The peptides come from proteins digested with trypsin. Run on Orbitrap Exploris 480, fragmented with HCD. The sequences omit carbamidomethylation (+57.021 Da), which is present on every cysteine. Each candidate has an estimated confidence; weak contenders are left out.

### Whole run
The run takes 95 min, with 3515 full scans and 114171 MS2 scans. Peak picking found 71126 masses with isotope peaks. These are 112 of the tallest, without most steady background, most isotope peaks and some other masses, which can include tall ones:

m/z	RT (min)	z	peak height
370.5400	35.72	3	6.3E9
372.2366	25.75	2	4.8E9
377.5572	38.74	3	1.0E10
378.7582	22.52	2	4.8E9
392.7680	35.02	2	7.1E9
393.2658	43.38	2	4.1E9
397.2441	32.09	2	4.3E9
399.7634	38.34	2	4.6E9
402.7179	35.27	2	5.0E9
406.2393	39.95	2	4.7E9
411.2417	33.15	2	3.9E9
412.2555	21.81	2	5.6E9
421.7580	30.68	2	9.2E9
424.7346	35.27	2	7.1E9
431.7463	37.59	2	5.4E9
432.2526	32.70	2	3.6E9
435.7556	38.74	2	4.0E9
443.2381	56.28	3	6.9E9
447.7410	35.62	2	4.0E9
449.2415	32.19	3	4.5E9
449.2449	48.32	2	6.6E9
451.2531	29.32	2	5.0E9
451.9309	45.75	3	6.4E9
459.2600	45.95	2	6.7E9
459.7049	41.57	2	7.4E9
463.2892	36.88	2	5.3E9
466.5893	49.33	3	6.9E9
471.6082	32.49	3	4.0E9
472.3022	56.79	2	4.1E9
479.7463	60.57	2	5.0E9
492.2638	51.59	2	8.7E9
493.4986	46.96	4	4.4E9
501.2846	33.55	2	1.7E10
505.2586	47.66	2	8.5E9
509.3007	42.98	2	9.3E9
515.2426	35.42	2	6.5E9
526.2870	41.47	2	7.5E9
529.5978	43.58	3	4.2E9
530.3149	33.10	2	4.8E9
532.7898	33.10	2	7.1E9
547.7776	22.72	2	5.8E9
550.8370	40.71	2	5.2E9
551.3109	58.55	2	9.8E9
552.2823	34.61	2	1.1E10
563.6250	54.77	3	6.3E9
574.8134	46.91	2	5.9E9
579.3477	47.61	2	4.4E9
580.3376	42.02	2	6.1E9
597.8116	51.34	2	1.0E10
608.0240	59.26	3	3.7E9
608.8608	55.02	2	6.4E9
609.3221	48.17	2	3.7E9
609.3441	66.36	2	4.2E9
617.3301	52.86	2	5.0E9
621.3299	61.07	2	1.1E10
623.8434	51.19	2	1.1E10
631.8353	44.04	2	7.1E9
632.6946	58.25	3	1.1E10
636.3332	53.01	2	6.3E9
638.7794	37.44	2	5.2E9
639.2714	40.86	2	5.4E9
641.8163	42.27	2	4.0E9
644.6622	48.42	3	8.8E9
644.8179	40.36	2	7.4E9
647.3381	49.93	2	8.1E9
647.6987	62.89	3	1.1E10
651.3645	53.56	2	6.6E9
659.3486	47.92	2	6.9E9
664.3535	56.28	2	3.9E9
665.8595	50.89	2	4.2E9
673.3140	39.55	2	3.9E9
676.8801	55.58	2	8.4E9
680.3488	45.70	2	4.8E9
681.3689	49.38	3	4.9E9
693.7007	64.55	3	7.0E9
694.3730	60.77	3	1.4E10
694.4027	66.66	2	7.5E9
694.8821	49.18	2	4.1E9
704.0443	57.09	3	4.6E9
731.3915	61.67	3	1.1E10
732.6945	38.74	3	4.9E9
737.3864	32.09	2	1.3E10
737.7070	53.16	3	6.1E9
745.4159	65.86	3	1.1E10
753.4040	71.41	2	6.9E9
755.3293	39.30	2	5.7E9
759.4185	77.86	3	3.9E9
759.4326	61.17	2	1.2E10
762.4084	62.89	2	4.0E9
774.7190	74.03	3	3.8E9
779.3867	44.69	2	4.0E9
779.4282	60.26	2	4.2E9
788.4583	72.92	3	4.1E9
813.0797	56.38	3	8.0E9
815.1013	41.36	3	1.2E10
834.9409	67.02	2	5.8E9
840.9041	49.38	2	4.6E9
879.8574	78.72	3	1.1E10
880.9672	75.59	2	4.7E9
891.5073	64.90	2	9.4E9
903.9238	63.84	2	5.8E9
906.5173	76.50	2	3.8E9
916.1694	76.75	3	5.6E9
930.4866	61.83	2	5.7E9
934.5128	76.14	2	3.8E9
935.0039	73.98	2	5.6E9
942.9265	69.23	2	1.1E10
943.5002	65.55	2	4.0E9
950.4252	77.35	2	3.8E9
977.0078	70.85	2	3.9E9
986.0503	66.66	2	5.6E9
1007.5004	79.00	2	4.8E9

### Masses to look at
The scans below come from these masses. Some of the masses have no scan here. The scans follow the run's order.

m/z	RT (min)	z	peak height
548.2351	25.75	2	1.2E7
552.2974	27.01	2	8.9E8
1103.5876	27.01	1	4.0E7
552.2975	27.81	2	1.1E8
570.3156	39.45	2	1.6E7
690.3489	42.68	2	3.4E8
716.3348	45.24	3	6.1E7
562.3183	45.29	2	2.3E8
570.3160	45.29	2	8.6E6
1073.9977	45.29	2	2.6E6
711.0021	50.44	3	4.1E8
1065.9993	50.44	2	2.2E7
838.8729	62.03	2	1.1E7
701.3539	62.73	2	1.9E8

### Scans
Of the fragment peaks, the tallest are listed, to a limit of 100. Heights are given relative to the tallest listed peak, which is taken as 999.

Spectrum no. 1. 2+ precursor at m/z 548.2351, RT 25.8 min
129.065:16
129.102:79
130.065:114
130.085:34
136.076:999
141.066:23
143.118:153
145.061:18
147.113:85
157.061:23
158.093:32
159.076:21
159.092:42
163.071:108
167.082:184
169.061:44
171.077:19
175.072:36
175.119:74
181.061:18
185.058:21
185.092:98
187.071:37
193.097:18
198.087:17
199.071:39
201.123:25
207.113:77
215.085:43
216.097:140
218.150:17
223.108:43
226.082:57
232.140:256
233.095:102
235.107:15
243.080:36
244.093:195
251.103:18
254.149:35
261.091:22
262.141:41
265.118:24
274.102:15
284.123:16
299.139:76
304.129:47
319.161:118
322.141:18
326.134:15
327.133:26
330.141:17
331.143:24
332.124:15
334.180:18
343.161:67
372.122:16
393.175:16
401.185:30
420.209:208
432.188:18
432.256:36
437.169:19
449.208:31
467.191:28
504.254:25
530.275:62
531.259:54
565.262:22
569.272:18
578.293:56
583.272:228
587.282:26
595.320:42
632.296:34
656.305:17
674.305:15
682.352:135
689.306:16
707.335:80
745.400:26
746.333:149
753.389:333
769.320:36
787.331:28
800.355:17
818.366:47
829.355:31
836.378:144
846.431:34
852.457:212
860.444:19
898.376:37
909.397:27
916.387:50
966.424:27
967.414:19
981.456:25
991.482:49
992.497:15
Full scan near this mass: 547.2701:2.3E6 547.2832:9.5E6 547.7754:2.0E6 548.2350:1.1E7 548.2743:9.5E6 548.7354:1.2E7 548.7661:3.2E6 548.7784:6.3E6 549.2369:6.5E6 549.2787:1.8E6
Rank 1: EGYYYTGDK [0.99]
Peak identities: y1-H2O at 129.102; y1-NH3 at 130.085; Imm-Y at 136.076; y1 at 147.113; a2 at 159.076; b2-H2O at 169.061; b2 at 187.071; y2 at 262.141; int TGD at 274.102; y3 at 319.161; a3 at 322.141; b3-H2O at 332.124; y4 at 420.209; int YTGD at 437.169; y5-H2O at 565.262; y5 at 583.272; y6 at 746.333; y7 at 909.397; y8 at 966.424

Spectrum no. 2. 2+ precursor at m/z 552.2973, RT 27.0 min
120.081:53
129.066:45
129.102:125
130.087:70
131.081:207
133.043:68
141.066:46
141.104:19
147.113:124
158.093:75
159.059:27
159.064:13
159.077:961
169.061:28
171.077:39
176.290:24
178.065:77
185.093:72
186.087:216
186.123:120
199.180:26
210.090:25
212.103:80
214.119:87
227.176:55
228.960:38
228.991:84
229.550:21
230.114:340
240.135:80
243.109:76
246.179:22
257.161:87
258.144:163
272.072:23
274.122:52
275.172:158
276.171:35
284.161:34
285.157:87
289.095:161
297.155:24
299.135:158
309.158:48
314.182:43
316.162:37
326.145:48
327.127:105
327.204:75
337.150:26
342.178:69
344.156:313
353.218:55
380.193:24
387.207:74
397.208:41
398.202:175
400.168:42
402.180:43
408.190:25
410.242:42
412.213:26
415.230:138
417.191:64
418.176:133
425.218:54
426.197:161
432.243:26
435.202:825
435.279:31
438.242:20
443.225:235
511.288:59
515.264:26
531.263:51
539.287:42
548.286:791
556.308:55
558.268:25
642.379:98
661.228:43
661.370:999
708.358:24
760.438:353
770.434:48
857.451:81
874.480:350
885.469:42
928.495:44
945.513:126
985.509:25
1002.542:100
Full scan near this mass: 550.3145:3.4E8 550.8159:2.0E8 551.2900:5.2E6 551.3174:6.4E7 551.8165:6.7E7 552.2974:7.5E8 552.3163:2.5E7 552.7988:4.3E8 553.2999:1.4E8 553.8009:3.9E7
Rank 1: TGANVIICQK [0.99]
Peak identities: int GA at 129.066; y1-H2O at 129.102; y1-NH3 at 130.087; a2 at 131.081; Imm-C(cam) at 133.043; b2-H2O at 141.066; y1 at 147.113; int AN-CO at 158.093; b2 at 159.077; int AN at 186.087; int NV-CO at 186.123; int II-CO at 199.180; b3-H2O at 212.103; int NV at 214.119; int II at 227.176; b3 at 230.114; int GAN at 243.109; y2-H2O at 257.161; y2-NH3 at 258.144; int IC at 274.122; y2 at 275.172; int ANV at 285.157; int CQ at 289.095; a4 at 316.162; b4-H2O at 326.145; b4-NH3 at 327.127; int NVI at 327.204; int GANV at 342.178; b4 at 344.156; int IIC at 387.207; int ICQ at 402.180; a5 at 415.230; y3-H2O at 417.191; y3-NH3 at 418.176; b5-H2O at 425.218; b5-NH3 at 426.197; y3 at 435.202; b5 at 443.225; int IICQ at 515.264; y4-NH3 at 531.263; b6-NH3 at 539.287; y4 at 548.286; b6 at 556.308; y5 at 661.370; y6 at 760.438; y7-NH3 at 857.451; y7 at 874.480; y8-NH3 at 928.495; y8 at 945.513; y9-NH3 at 985.509; y9 at 1002.542

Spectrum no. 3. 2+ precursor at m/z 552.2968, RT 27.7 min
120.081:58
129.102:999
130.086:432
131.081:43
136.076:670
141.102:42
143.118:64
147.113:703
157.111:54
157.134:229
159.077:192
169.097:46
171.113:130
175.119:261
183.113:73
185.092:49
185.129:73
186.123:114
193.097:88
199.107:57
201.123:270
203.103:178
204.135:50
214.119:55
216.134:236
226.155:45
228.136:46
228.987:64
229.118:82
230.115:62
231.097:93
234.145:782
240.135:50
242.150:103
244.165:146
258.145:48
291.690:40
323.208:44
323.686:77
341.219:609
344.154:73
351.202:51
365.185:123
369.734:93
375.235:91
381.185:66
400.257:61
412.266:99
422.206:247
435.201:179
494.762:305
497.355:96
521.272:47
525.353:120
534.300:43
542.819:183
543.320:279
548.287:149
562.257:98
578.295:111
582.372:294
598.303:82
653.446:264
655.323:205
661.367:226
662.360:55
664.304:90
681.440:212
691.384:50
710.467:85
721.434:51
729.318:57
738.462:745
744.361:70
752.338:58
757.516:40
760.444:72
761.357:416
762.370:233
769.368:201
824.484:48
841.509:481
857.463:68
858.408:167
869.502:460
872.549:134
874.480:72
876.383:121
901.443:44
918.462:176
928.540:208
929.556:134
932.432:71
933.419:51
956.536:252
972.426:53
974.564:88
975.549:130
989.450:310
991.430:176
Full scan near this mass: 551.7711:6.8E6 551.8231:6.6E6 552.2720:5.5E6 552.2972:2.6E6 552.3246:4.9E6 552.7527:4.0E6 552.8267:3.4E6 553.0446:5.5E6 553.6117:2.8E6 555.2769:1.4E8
The same precursor as scan 2. The peaks in common include that scan's b3, b4, y1, y3, y4, y5, y6 and y7.
Rank 1: TGANVIICQK [0.90]
Peak identities: y1-H2O at 129.102; y1-NH3 at 130.086; a2 at 131.081; y1 at 147.113; b2 at 159.077; b3 at 230.115; y2-NH3 at 258.145; b4 at 344.154; y3 at 435.201; y4 at 548.287; y5 at 661.367; y6 at 760.444; y7-NH3 at 857.463; y7 at 874.480
Probable co-eluting peptide: RVGIVGVGMSK, charge 2, m/z 551.82; its peaks: y2 at 234.145; y3 at 365.185; y4 at 422.206; y5 at 521.272; b5 at 525.353; y6 at 578.295; b6 at 582.372; b7 at 681.440; b8 at 738.462; b9 at 869.502; b10 at 956.536

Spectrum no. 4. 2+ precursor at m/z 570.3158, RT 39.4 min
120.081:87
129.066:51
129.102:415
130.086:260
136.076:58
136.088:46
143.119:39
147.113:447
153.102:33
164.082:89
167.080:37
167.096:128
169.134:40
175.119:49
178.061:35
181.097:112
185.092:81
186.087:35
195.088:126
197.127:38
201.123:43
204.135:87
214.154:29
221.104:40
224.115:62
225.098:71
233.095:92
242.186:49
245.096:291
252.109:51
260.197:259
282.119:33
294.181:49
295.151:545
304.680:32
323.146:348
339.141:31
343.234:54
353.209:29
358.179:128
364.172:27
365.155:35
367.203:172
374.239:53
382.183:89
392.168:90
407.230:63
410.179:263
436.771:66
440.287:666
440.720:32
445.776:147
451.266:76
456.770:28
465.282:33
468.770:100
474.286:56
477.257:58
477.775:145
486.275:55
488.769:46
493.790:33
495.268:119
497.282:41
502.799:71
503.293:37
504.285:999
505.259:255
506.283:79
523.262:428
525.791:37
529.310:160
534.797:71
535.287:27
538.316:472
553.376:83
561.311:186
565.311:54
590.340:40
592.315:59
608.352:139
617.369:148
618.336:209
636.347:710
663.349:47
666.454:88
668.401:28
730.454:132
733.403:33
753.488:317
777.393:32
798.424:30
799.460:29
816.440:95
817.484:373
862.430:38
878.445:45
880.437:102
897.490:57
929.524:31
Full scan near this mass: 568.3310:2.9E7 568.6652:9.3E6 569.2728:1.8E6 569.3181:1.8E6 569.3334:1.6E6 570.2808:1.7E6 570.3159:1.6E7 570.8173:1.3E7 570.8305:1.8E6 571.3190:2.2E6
Rank 1: AGGHSLIPM[Oxidation]LK [0.99]
Peak identities: b2 at 129.066; y1-H2O at 129.102; y1-NH3 at 130.086; y1 at 147.113; b3 at 186.087; int GH at 195.088; int SL at 201.123; int HS at 225.098; y2-H2O at 242.186; int PM[Oxidation] at 245.096; int GGH at 252.109; y2 at 260.197; int GHS at 282.119; a4 at 295.151; b4 at 323.146; int GGHS at 339.141; y3-CH4SO at 343.234; int IPM[Oxidation] at 358.179; b8²⁺ at 367.203; a5 at 382.183; b5-H2O at 392.168; y3 at 407.230; b5 at 410.179; y4-CH4SO at 440.287; b9²⁺ at 440.720; y8-CH4SO²⁺ at 445.776; int HSLI at 451.266; y8-H2O²⁺ at 468.770; y9-CH4SO²⁺ at 474.286; y8²⁺ at 477.775; y4-H2O at 486.275; a6 at 495.268; y9-H2O²⁺ at 497.282; y10-CH4SO²⁺ at 502.799; y4 at 504.285; y9²⁺ at 506.283; b6 at 523.262; y10-H2O²⁺ at 525.791; y10²⁺ at 534.797; prec-CH4SO²⁺ at 538.316; prec-H2O²⁺ at 561.311; a7 at 608.352; y5 at 617.369; b7-H2O at 618.336; b7 at 636.347; y6-CH4SO at 666.454; y6 at 730.454; b8 at 733.403; y7-CH4SO at 753.488; b9-CH4SO at 816.440; y7 at 817.484; b9-H2O at 862.430; b9 at 880.437; b10-CH4SO at 929.524

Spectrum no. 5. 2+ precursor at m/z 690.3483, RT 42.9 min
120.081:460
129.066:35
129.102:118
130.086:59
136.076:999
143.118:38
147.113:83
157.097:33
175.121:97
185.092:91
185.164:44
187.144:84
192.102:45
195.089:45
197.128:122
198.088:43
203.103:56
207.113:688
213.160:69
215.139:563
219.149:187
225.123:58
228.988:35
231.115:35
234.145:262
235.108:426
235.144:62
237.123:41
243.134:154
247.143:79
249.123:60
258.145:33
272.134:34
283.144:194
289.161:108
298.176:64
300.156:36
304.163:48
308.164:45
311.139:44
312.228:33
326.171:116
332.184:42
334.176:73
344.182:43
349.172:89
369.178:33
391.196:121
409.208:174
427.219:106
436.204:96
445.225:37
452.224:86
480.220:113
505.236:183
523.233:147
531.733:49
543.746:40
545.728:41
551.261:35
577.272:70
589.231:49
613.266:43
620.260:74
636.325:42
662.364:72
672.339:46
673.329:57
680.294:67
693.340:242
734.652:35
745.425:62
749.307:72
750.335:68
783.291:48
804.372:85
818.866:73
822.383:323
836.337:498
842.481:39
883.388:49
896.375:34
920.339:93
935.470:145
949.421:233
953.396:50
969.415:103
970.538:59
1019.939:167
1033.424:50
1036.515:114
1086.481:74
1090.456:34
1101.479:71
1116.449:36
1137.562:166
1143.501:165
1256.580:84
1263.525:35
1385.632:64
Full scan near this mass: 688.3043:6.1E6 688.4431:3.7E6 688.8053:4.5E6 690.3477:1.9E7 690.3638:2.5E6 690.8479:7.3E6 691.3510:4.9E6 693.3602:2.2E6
Rank 1: EITTIEGLSSDSK [0.99]
Peak identities: y1-H2O at 129.102; y1-NH3 at 130.086; y1 at 147.113; a2 at 215.139; b2-H2O at 225.123; y2 at 234.145; b2 at 243.134; int GLS at 258.145; int IEG at 300.156; b3-H2O at 326.171; b3 at 344.182; y3 at 349.172; b4-H2O at 427.219; y4 at 436.204; b4 at 445.225; y5 at 523.233; y6 at 636.325; y7 at 693.340; y8-H2O at 804.372; y8 at 822.383; y9 at 935.470; y10 at 1036.515; y11 at 1137.562

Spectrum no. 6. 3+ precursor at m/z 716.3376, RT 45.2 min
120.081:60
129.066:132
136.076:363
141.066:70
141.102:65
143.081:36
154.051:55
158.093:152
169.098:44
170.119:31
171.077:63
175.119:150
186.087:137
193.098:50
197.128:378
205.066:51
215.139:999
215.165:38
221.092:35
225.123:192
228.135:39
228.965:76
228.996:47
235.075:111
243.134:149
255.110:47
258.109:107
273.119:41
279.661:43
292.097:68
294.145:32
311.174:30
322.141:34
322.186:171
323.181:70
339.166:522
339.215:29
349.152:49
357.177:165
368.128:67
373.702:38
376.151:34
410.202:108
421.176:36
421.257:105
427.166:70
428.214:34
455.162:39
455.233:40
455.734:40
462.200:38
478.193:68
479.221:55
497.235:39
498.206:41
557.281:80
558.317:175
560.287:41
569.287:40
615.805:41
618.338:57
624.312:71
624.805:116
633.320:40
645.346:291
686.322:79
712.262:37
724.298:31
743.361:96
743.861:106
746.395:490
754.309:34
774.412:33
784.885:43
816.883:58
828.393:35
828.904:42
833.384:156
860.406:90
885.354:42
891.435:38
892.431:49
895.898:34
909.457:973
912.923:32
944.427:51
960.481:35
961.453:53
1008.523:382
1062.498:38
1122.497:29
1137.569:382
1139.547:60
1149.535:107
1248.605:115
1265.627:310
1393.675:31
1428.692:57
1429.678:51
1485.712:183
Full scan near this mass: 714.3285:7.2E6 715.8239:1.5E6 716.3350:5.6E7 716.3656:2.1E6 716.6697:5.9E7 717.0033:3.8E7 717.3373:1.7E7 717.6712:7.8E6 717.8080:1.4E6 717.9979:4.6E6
Rank 1: EINASM[Oxidation]GYQEVYTSHVFR [0.90]
Peak identities: Imm-F at 120.081; Imm-Y at 136.076; y1-NH3 at 158.093; y1 at 175.119; int NA at 186.087; int GY-CO at 193.098; int M[Oxidation]G at 205.066; a2 at 215.139; int GY at 221.092; b2-H2O at 225.123; int IN at 228.135; int SM[Oxidation] at 235.075; b2 at 243.134; int NAS-H2O at 255.110; int QE at 258.109; int NAS at 273.119; y4²⁺ at 279.661; int SM[Oxidation]G at 292.097; y2 at 322.186; y5²⁺ at 323.181; b3-H2O at 339.166; int GYQ at 349.152; b3 at 357.177; int M[Oxidation]GY at 368.128; y6²⁺ at 373.702; b4-H2O at 410.202; int YQE at 421.176; y3 at 421.257; b4 at 428.214; int SM[Oxidation]GY at 455.162; y7²⁺ at 455.233; y7²⁺ 13C at 455.734; int GYQE at 478.193; b5-H2O at 497.235; y4 at 558.317; y9-H2O²⁺ at 560.287; y9²⁺ at 569.287; y10-H2O²⁺ at 624.312; y10-NH3²⁺ at 624.805; y10²⁺ at 633.320; y5 at 645.346; y12²⁺ at 743.361; y12²⁺ 13C at 743.861; y6 at 746.395; y13²⁺ at 816.883; y7-NH3 at 892.431; y7 at 909.457; y16-NH3²⁺ at 944.427; y8 at 1008.523; y9 at 1137.569; y10-NH3 at 1248.605; y10 at 1265.627; y11 at 1428.692; y12 at 1485.712

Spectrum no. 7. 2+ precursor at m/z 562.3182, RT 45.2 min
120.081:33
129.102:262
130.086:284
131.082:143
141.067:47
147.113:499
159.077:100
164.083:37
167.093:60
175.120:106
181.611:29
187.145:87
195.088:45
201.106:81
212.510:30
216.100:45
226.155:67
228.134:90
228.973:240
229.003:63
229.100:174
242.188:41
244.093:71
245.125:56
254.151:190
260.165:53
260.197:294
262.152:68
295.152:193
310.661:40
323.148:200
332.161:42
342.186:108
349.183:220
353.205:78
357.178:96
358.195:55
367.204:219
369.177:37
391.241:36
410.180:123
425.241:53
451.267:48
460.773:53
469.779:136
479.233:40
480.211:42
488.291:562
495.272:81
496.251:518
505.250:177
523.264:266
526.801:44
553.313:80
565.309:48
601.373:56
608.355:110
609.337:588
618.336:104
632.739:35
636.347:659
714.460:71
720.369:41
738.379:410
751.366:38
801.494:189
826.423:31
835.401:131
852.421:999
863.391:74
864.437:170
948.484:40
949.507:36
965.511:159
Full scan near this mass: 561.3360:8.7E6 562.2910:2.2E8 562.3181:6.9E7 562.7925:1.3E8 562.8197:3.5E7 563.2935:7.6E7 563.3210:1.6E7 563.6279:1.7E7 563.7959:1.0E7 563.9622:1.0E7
Relative to scan 4, the neutral mass is about 16.00 Da lighter. The peaks in common include that scan's b4, b5, b6, b7, b8²⁺, y1 and y2. Shifted by that mass: scan 4's b9 to 864.437, y3 to 391.241, y4 to 488.291, y5 to 601.373, y6 to 714.460.
Rank 1: AGGHSLIPMLK [0.99]
Peak identities: y1-H2O at 129.102; y1-NH3 at 130.086; y1 at 147.113; y2-H2O at 242.188; y2 at 260.197; a4 at 295.152; b4 at 323.148; int IPM at 342.186; b8-H2O²⁺ at 358.195; b8²⁺ at 367.204; y3 at 391.241; b5 at 410.180; int HSLI at 451.267; y8-H2O²⁺ at 460.773; y8²⁺ at 469.779; y4 at 488.291; a6 at 495.272; b6-H2O at 505.250; b6 at 523.264; y10²⁺ at 526.801; prec-H2O²⁺ at 553.313; y5 at 601.373; a7 at 608.355; b7-H2O at 618.336; b7 at 636.347; y6 at 714.460; y7 at 801.494; b9 at 864.437

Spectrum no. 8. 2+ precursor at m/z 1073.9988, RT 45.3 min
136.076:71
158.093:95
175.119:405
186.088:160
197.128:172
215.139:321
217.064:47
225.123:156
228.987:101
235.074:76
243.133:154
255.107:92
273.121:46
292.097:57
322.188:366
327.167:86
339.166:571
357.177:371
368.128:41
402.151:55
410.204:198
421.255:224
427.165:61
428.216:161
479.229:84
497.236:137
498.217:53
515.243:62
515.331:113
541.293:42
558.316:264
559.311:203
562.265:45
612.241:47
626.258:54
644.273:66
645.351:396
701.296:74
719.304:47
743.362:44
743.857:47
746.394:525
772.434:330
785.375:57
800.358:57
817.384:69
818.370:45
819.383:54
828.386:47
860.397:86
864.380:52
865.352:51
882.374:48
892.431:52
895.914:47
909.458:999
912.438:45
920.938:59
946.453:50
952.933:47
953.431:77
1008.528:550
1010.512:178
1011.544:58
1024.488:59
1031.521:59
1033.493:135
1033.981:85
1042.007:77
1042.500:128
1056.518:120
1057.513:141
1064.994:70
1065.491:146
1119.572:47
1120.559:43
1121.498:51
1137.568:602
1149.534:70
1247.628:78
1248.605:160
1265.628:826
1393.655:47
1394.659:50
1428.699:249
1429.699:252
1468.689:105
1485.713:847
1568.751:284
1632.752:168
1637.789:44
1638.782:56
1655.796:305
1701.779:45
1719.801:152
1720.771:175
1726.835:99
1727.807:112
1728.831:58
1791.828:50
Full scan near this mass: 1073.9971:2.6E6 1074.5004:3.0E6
Same neutral mass as scan 6, at another charge and at about the same time. The peaks in common include scan 6's y6, y7, y8, y9, y10, y11, y12 and y12²⁺.
Rank 1: EINASM[Oxidation]GYQEVYTSHVFR [0.99]
Peak identities: Imm-Y at 136.076; y1-NH3 at 158.093; y1 at 175.119; int NA at 186.088; a2 at 215.139; int SM[Oxidation]-H2O at 217.064; b2-H2O at 225.123; int SM[Oxidation] at 235.074; b2 at 243.133; int NAS-H2O at 255.107; int NAS at 273.121; int SM[Oxidation]G at 292.097; y2 at 322.188; b3-H2O at 339.166; b3 at 357.177; int M[Oxidation]GY at 368.128; b4-H2O at 410.204; y3 at 421.255; b4 at 428.216; b5-H2O at 497.236; b5-NH3 at 498.217; b5 at 515.243; y4-NH3 at 541.293; y4 at 558.316; b6-H2O at 644.273; y5 at 645.351; b7-H2O at 701.296; b7 at 719.304; y12²⁺ at 743.362; y12²⁺ 13C at 743.857; y6 at 746.394; b8-CH4SO at 818.370; y14²⁺ at 860.397; b8 at 882.374; y7-NH3 at 892.431; y15²⁺ at 895.914; y7 at 909.458; y16-CH4SO²⁺ at 920.938; y16²⁺ at 952.933; y16²⁺ 13C at 953.431; y8 at 1008.528; prec-H2O²⁺ at 1064.994; prec-NH3²⁺ at 1065.491; y9 at 1137.568; y10-H2O at 1247.628; y10-NH3 at 1248.605; y10 at 1265.628; y11 at 1428.699; y11 13C at 1429.699; y12-NH3 at 1468.689; y12 at 1485.713; y13-CH4SO at 1568.751; y13 at 1632.752; y14-H2O at 1701.779

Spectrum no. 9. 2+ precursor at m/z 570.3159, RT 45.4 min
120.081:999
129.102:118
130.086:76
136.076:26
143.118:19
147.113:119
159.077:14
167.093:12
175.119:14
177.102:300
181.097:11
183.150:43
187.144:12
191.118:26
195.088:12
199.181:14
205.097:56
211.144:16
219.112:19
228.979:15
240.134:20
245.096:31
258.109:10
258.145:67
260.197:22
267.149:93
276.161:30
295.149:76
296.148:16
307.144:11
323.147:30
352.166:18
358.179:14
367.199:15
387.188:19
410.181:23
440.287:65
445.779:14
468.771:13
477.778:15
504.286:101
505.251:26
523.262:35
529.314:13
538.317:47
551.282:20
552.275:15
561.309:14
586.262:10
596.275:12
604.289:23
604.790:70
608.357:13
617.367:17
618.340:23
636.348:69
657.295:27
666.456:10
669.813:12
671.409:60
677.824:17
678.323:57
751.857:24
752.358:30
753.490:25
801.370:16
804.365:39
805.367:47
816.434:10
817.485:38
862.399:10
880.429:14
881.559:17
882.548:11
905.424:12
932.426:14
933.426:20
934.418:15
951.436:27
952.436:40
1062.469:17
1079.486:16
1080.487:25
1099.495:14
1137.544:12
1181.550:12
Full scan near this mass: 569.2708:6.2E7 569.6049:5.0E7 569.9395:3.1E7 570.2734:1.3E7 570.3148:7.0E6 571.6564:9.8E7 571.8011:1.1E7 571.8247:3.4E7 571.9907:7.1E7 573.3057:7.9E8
Same precursor as scan 4, but 6 min later. The peaks in common include that scan's b8²⁺, b9, y1, y2, y4, y5, y7 and y8²⁺.
Rank 1: AGGHSLIPM[Oxidation]LK [0.98]
Peak identities: y1-H2O at 129.102; y1-NH3 at 130.086; y1 at 147.113; y2 at 260.197; b4 at 323.147; b8²⁺ at 367.199; b5 at 410.181; y4-CH4SO at 440.287; y8-CH4SO²⁺ at 445.779; y8-H2O²⁺ at 468.771; y8²⁺ at 477.778; y4 at 504.286; b6-H2O at 505.251; b6 at 523.262; prec-CH4SO²⁺ at 538.317; prec-H2O²⁺ at 561.309; y5 at 617.367; b7-H2O at 618.340; b7 at 636.348; y6-CH4SO at 666.456; y7-CH4SO at 753.490; b9-CH4SO at 816.434; y7 at 817.485; b9 at 880.429

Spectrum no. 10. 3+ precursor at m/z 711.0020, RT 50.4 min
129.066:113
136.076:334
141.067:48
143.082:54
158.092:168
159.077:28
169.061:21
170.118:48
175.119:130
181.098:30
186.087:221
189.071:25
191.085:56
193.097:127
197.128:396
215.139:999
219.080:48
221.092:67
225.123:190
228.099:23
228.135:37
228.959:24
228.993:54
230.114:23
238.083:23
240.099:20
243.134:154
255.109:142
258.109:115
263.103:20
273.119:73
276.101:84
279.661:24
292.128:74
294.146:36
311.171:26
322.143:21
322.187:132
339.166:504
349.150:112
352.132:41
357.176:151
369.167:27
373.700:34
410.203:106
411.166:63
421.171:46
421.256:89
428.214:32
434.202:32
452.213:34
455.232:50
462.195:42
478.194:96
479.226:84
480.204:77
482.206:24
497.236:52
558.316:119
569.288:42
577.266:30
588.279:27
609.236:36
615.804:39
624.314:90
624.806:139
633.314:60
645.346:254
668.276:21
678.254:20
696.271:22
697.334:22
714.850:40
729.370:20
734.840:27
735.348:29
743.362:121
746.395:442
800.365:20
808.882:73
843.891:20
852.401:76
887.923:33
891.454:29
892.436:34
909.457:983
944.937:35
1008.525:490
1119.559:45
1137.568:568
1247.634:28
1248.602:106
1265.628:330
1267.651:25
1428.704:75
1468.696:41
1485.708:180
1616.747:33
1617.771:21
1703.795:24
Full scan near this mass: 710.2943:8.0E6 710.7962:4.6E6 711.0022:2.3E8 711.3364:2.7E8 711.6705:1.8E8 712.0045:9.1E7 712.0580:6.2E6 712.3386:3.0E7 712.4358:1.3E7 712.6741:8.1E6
Against scan 8, this peptide measures about 16.00 Da lighter. Recurring here: that scan's y6, y7, y8, y9, y10, y11, y12 and y12²⁺. Moved by the same mass, divided by the ion's charge: that scan's y13 to 1616.747, y14²⁺ to 852.401, y15²⁺ to 887.923, y16²⁺ to 944.937.
Rank 1: EINASMGYQEVYTSHVFR [0.99]
Peak identities: Imm-Y at 136.076; int AS-H2O at 141.067; y1-NH3 at 158.092; int AS at 159.077; y1 at 175.119; int NA at 186.087; int MG at 189.071; int SM-CO at 191.085; int GY-CO at 193.097; a2 at 215.139; int SM at 219.080; int GY at 221.092; b2-H2O at 225.123; int IN at 228.135; int QE-CO at 230.114; int QE-H2O at 240.099; b2 at 243.134; int NAS-H2O at 255.109; int QE at 258.109; int NAS at 273.119; int SMG at 276.101; y4²⁺ at 279.661; int YQ at 292.128; y2 at 322.187; b3-H2O at 339.166; int GYQ at 349.150; int MGY at 352.132; b3 at 357.176; y6²⁺ at 373.700; b4-H2O at 410.203; int YQE at 421.171; y3 at 421.256; b4 at 428.214; y7²⁺ at 455.232; int GYQE at 478.194; b5-H2O at 497.236; y4 at 558.316; y9²⁺ at 569.288; y10-H2O²⁺ at 624.314; y10-NH3²⁺ at 624.806; y10²⁺ at 633.314; y5 at 645.346; y11²⁺ at 714.850; y6-NH3 at 729.370; y12-NH3²⁺ at 734.840; y12-NH3²⁺ 13C at 735.348; y12²⁺ at 743.362; y6 at 746.395; y13-NH3²⁺ at 800.365; y13²⁺ at 808.882; y14-NH3²⁺ at 843.891; y14²⁺ at 852.401; y15²⁺ at 887.923; y7-H2O at 891.454; y7-NH3 at 892.436; y7 at 909.457; y16²⁺ at 944.937; y8 at 1008.525; y9-H2O at 1119.559; y9 at 1137.568; y10-NH3 at 1248.602; y10 at 1265.628; y11 at 1428.704; y12-NH3 at 1468.696; y12 at 1485.708; y13 at 1616.747; y14 at 1703.795

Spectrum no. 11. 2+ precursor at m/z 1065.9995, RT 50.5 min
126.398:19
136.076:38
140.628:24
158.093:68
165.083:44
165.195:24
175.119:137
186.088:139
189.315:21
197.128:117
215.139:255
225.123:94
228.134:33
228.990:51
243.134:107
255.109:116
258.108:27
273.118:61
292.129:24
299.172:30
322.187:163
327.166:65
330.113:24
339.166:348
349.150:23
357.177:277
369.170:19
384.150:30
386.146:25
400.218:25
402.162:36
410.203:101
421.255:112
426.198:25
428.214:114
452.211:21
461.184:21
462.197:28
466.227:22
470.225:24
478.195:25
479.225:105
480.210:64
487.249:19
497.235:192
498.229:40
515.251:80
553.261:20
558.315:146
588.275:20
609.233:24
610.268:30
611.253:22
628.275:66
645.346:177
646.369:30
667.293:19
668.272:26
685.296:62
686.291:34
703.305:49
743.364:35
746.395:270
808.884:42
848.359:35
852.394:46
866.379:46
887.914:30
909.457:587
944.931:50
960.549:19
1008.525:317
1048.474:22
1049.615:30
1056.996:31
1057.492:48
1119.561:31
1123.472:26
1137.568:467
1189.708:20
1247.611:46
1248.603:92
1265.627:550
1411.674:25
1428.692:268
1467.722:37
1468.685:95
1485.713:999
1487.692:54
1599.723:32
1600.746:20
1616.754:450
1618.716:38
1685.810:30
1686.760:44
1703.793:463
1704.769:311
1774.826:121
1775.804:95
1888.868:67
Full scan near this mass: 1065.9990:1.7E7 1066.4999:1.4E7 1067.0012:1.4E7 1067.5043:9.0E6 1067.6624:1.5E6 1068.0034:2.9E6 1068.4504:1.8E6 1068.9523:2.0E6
The same neutral mass as scan 10, in a different charge state and at about the same time. Recurring here: that scan's y12, y12²⁺, y13, y13²⁺, y14, y14²⁺, y15²⁺ and y16²⁺.
Rank 1: EINASMGYQEVYTSHVFR [0.99]
Peak identities: Imm-Y at 136.076; y1-NH3 at 158.093; y1 at 175.119; int NA at 186.088; a2 at 215.139; b2-H2O at 225.123; int IN at 228.134; b2 at 243.134; int NAS-H2O at 255.109; int QE at 258.108; int NAS at 273.118; int YQ at 292.129; int INA at 299.172; y2 at 322.187; b3-H2O at 339.166; int GYQ at 349.150; b3 at 357.177; a4 at 400.218; b4-H2O at 410.203; y3 at 421.255; b4 at 428.214; int GYQE at 478.195; a5 at 487.249; b5-H2O at 497.235; b5 at 515.251; y4 at 558.315; b6-H2O at 628.275; y5 at 645.346; b7-H2O at 685.296; b7 at 703.305; y12²⁺ at 743.364; y6 at 746.395; y13²⁺ at 808.884; b8-H2O at 848.359; y14²⁺ at 852.394; b8 at 866.379; y15²⁺ at 887.914; y7 at 909.457; y16²⁺ at 944.931; y8 at 1008.525; prec-H2O²⁺ at 1056.996; prec-NH3²⁺ at 1057.492; y9-H2O at 1119.561; b10 at 1123.472; y9 at 1137.568; y10-H2O at 1247.611; y10-NH3 at 1248.603; y10 at 1265.627; y11-NH3 at 1411.674; y11 at 1428.692; y12-NH3 at 1468.685; y12 at 1485.713; y13-NH3 at 1599.723; y13 at 1616.754; y14-NH3 at 1686.760; y14 at 1703.793; y15 at 1774.826; y16 at 1888.868

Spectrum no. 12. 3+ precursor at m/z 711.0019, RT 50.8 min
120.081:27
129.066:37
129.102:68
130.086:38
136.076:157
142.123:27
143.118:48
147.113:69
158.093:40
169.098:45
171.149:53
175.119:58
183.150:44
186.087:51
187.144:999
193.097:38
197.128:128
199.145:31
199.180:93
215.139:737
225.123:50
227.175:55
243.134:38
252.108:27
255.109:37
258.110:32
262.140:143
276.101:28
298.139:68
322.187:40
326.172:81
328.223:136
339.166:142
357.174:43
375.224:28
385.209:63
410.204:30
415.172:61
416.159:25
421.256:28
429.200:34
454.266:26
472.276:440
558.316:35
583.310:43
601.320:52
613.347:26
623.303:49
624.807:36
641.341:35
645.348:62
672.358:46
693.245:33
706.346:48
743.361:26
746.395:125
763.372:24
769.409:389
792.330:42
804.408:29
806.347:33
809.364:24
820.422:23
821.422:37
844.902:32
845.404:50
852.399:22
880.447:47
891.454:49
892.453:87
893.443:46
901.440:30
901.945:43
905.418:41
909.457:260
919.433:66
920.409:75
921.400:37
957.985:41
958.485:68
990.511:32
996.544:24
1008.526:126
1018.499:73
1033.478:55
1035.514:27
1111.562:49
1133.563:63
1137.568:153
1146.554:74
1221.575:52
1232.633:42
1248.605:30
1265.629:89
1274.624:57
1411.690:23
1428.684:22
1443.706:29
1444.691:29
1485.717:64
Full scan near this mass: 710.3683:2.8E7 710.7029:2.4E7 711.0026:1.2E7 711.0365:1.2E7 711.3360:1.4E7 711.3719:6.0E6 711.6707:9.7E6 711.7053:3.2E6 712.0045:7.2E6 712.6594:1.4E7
Same precursor as scan 10 and at about the same time. Recurring here: that scan's y7, y8, y9, y10, y11, y12, y12²⁺ and y14²⁺.
Rank 1: EINASMGYQEVYTSHVFR [0.99]
Peak identities: Imm-F at 120.081; Imm-Y at 136.076; y1-NH3 at 158.093; y1 at 175.119; a2 at 215.139; b2-H2O at 225.123; b2 at 243.134; int SMG at 276.101; y2 at 322.187; b3-H2O at 339.166; b3 at 357.174; b4-H2O at 410.204; y3 at 421.256; y4 at 558.316; y10-NH3²⁺ at 624.807; y5 at 645.348; y12²⁺ at 743.361; y6 at 746.395; y14²⁺ at 852.399; y7-H2O at 891.454; b16²⁺ at 905.418; y7 at 909.457; y8-H2O at 990.511; y8 at 1008.526; y9 at 1137.568; y10-NH3 at 1248.605; y10 at 1265.629; y11 at 1428.684; y12 at 1485.717
Probable co-eluting peptide: TLLIYNHYDVQPAEPLDK, charge 3, m/z 710.37; its peaks: y1 at 147.113; y2 at 262.140; b3 at 328.223; y3 at 375.224; y4 at 472.276; y5 at 601.320; y6 at 672.358; y7 at 769.409; y10 at 1111.562; b9 at 1133.563; b10 at 1232.633; y11 at 1274.624; y12 at 1411.690

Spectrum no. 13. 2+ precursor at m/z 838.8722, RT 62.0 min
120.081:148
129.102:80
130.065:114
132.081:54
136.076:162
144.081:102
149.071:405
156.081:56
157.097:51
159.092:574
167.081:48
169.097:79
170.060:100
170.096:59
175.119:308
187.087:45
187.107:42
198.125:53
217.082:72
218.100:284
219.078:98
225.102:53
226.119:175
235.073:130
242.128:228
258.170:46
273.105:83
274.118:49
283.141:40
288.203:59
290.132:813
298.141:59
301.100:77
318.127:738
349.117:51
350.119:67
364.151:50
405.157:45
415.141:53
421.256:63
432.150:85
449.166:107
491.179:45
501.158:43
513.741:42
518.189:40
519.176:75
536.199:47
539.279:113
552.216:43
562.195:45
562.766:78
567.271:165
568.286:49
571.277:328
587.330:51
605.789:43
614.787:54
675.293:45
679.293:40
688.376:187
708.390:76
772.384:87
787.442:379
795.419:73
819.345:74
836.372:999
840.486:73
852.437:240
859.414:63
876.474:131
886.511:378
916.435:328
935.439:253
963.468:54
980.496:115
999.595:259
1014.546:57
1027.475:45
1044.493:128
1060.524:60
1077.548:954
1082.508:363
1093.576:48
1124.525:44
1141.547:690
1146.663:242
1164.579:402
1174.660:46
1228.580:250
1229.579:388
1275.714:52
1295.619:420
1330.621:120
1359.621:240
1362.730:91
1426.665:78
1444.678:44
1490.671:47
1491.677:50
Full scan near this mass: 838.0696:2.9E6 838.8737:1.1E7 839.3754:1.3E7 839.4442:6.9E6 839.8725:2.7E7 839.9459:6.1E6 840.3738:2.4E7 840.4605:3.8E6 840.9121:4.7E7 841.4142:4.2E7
Rank 1: WMMSPQGSGFMYVR [0.99]
Peak identities: Imm-F at 120.081; Imm-Y at 136.076; Imm-W at 159.092; y1 at 175.119; int PQG at 283.141; a2 at 290.132; b2 at 318.127; int MMS at 350.119; b3 at 449.166; y9-H2O²⁺ at 513.741; b4-H2O at 518.189; b4 at 536.199; y10-NH3²⁺ at 562.766; y4 at 568.286; y10²⁺ at 571.277; y11-H2O²⁺ at 605.789; y11²⁺ at 614.787; y6 at 772.384; y7 at 859.414; y8 at 916.435; y9-NH3 at 1027.475; y9 at 1044.493; y10-NH3 at 1124.525; y10 at 1141.547; y11 at 1228.580; y12 at 1359.621; y13 at 1490.671; y13 13C at 1491.677
Probable co-eluting peptide: VSESEFLVVTNAINR, charge 2, m/z 839.45; its peaks: b2 at 187.107; y5 at 587.330; b6 at 679.293; y6 at 688.376; y7 at 787.442; y8 at 886.511; y9 at 999.595; y10 at 1146.663; y11 at 1275.714; y12 at 1362.730

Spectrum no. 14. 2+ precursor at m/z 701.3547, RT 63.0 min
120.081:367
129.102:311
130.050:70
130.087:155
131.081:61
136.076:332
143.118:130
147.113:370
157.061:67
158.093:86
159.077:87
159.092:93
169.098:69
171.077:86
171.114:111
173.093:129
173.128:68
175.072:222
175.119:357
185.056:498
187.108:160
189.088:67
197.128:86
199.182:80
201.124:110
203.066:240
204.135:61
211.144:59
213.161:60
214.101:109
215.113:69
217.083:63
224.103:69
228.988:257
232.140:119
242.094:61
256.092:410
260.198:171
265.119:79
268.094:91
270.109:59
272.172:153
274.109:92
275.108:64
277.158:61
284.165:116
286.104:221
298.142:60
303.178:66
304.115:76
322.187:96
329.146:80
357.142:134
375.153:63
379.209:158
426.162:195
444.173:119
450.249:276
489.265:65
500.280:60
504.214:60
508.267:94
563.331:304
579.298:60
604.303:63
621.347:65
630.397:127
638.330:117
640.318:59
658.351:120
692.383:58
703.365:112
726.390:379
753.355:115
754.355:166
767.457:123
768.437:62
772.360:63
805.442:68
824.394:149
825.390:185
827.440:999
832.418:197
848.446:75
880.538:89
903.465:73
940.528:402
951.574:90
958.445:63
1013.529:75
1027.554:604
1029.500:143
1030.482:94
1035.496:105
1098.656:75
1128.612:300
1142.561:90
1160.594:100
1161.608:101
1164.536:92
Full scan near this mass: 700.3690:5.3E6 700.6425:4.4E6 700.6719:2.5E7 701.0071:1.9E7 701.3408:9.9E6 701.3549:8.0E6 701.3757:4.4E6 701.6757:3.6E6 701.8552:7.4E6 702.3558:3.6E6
Rank 1: DSATSITYIAFGR [0.99]
Peak identities: Imm-F at 120.081; int SA-CO at 131.081; Imm-Y at 136.076; y1-NH3 at 158.093; int SA at 159.077; int TS-H2O at 171.077; int AT at 173.093; int SI-CO at 173.128; a2 at 175.072; y1 at 175.119; b2-H2O at 185.056; int TS at 189.088; int SI at 201.124; b2 at 203.066; y2-NH3 at 215.113; y2 at 232.140; b3-H2O at 256.092; int TY at 265.119; b4-H2O at 357.142; b4 at 375.153; y3 at 379.209; b5-H2O at 444.173; y4 at 450.249; y5 at 563.331; y6 at 726.390; y7 at 827.440; y8 at 940.528; y9 at 1027.554; y10 at 1128.612

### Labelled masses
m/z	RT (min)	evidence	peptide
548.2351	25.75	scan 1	EGYYYTGDK
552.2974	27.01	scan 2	TGANVIICQK
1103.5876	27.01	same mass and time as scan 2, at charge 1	TGANVIICQK
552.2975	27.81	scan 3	TGANVIICQK
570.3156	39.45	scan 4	AGGHSLIPM[Oxidation]LK
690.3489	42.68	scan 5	EITTIEGLSSDSK
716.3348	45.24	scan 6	EINASM[Oxidation]GYQEVYTSHVFR
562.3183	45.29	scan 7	AGGHSLIPMLK
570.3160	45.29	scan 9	AGGHSLIPM[Oxidation]LK
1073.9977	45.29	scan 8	EINASM[Oxidation]GYQEVYTSHVFR
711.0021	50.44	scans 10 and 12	EINASMGYQEVYTSHVFR
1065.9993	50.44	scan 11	EINASMGYQEVYTSHVFR
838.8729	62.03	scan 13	WMMSPQGSGFMYVR
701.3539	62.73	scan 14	DSATSITYIAFGR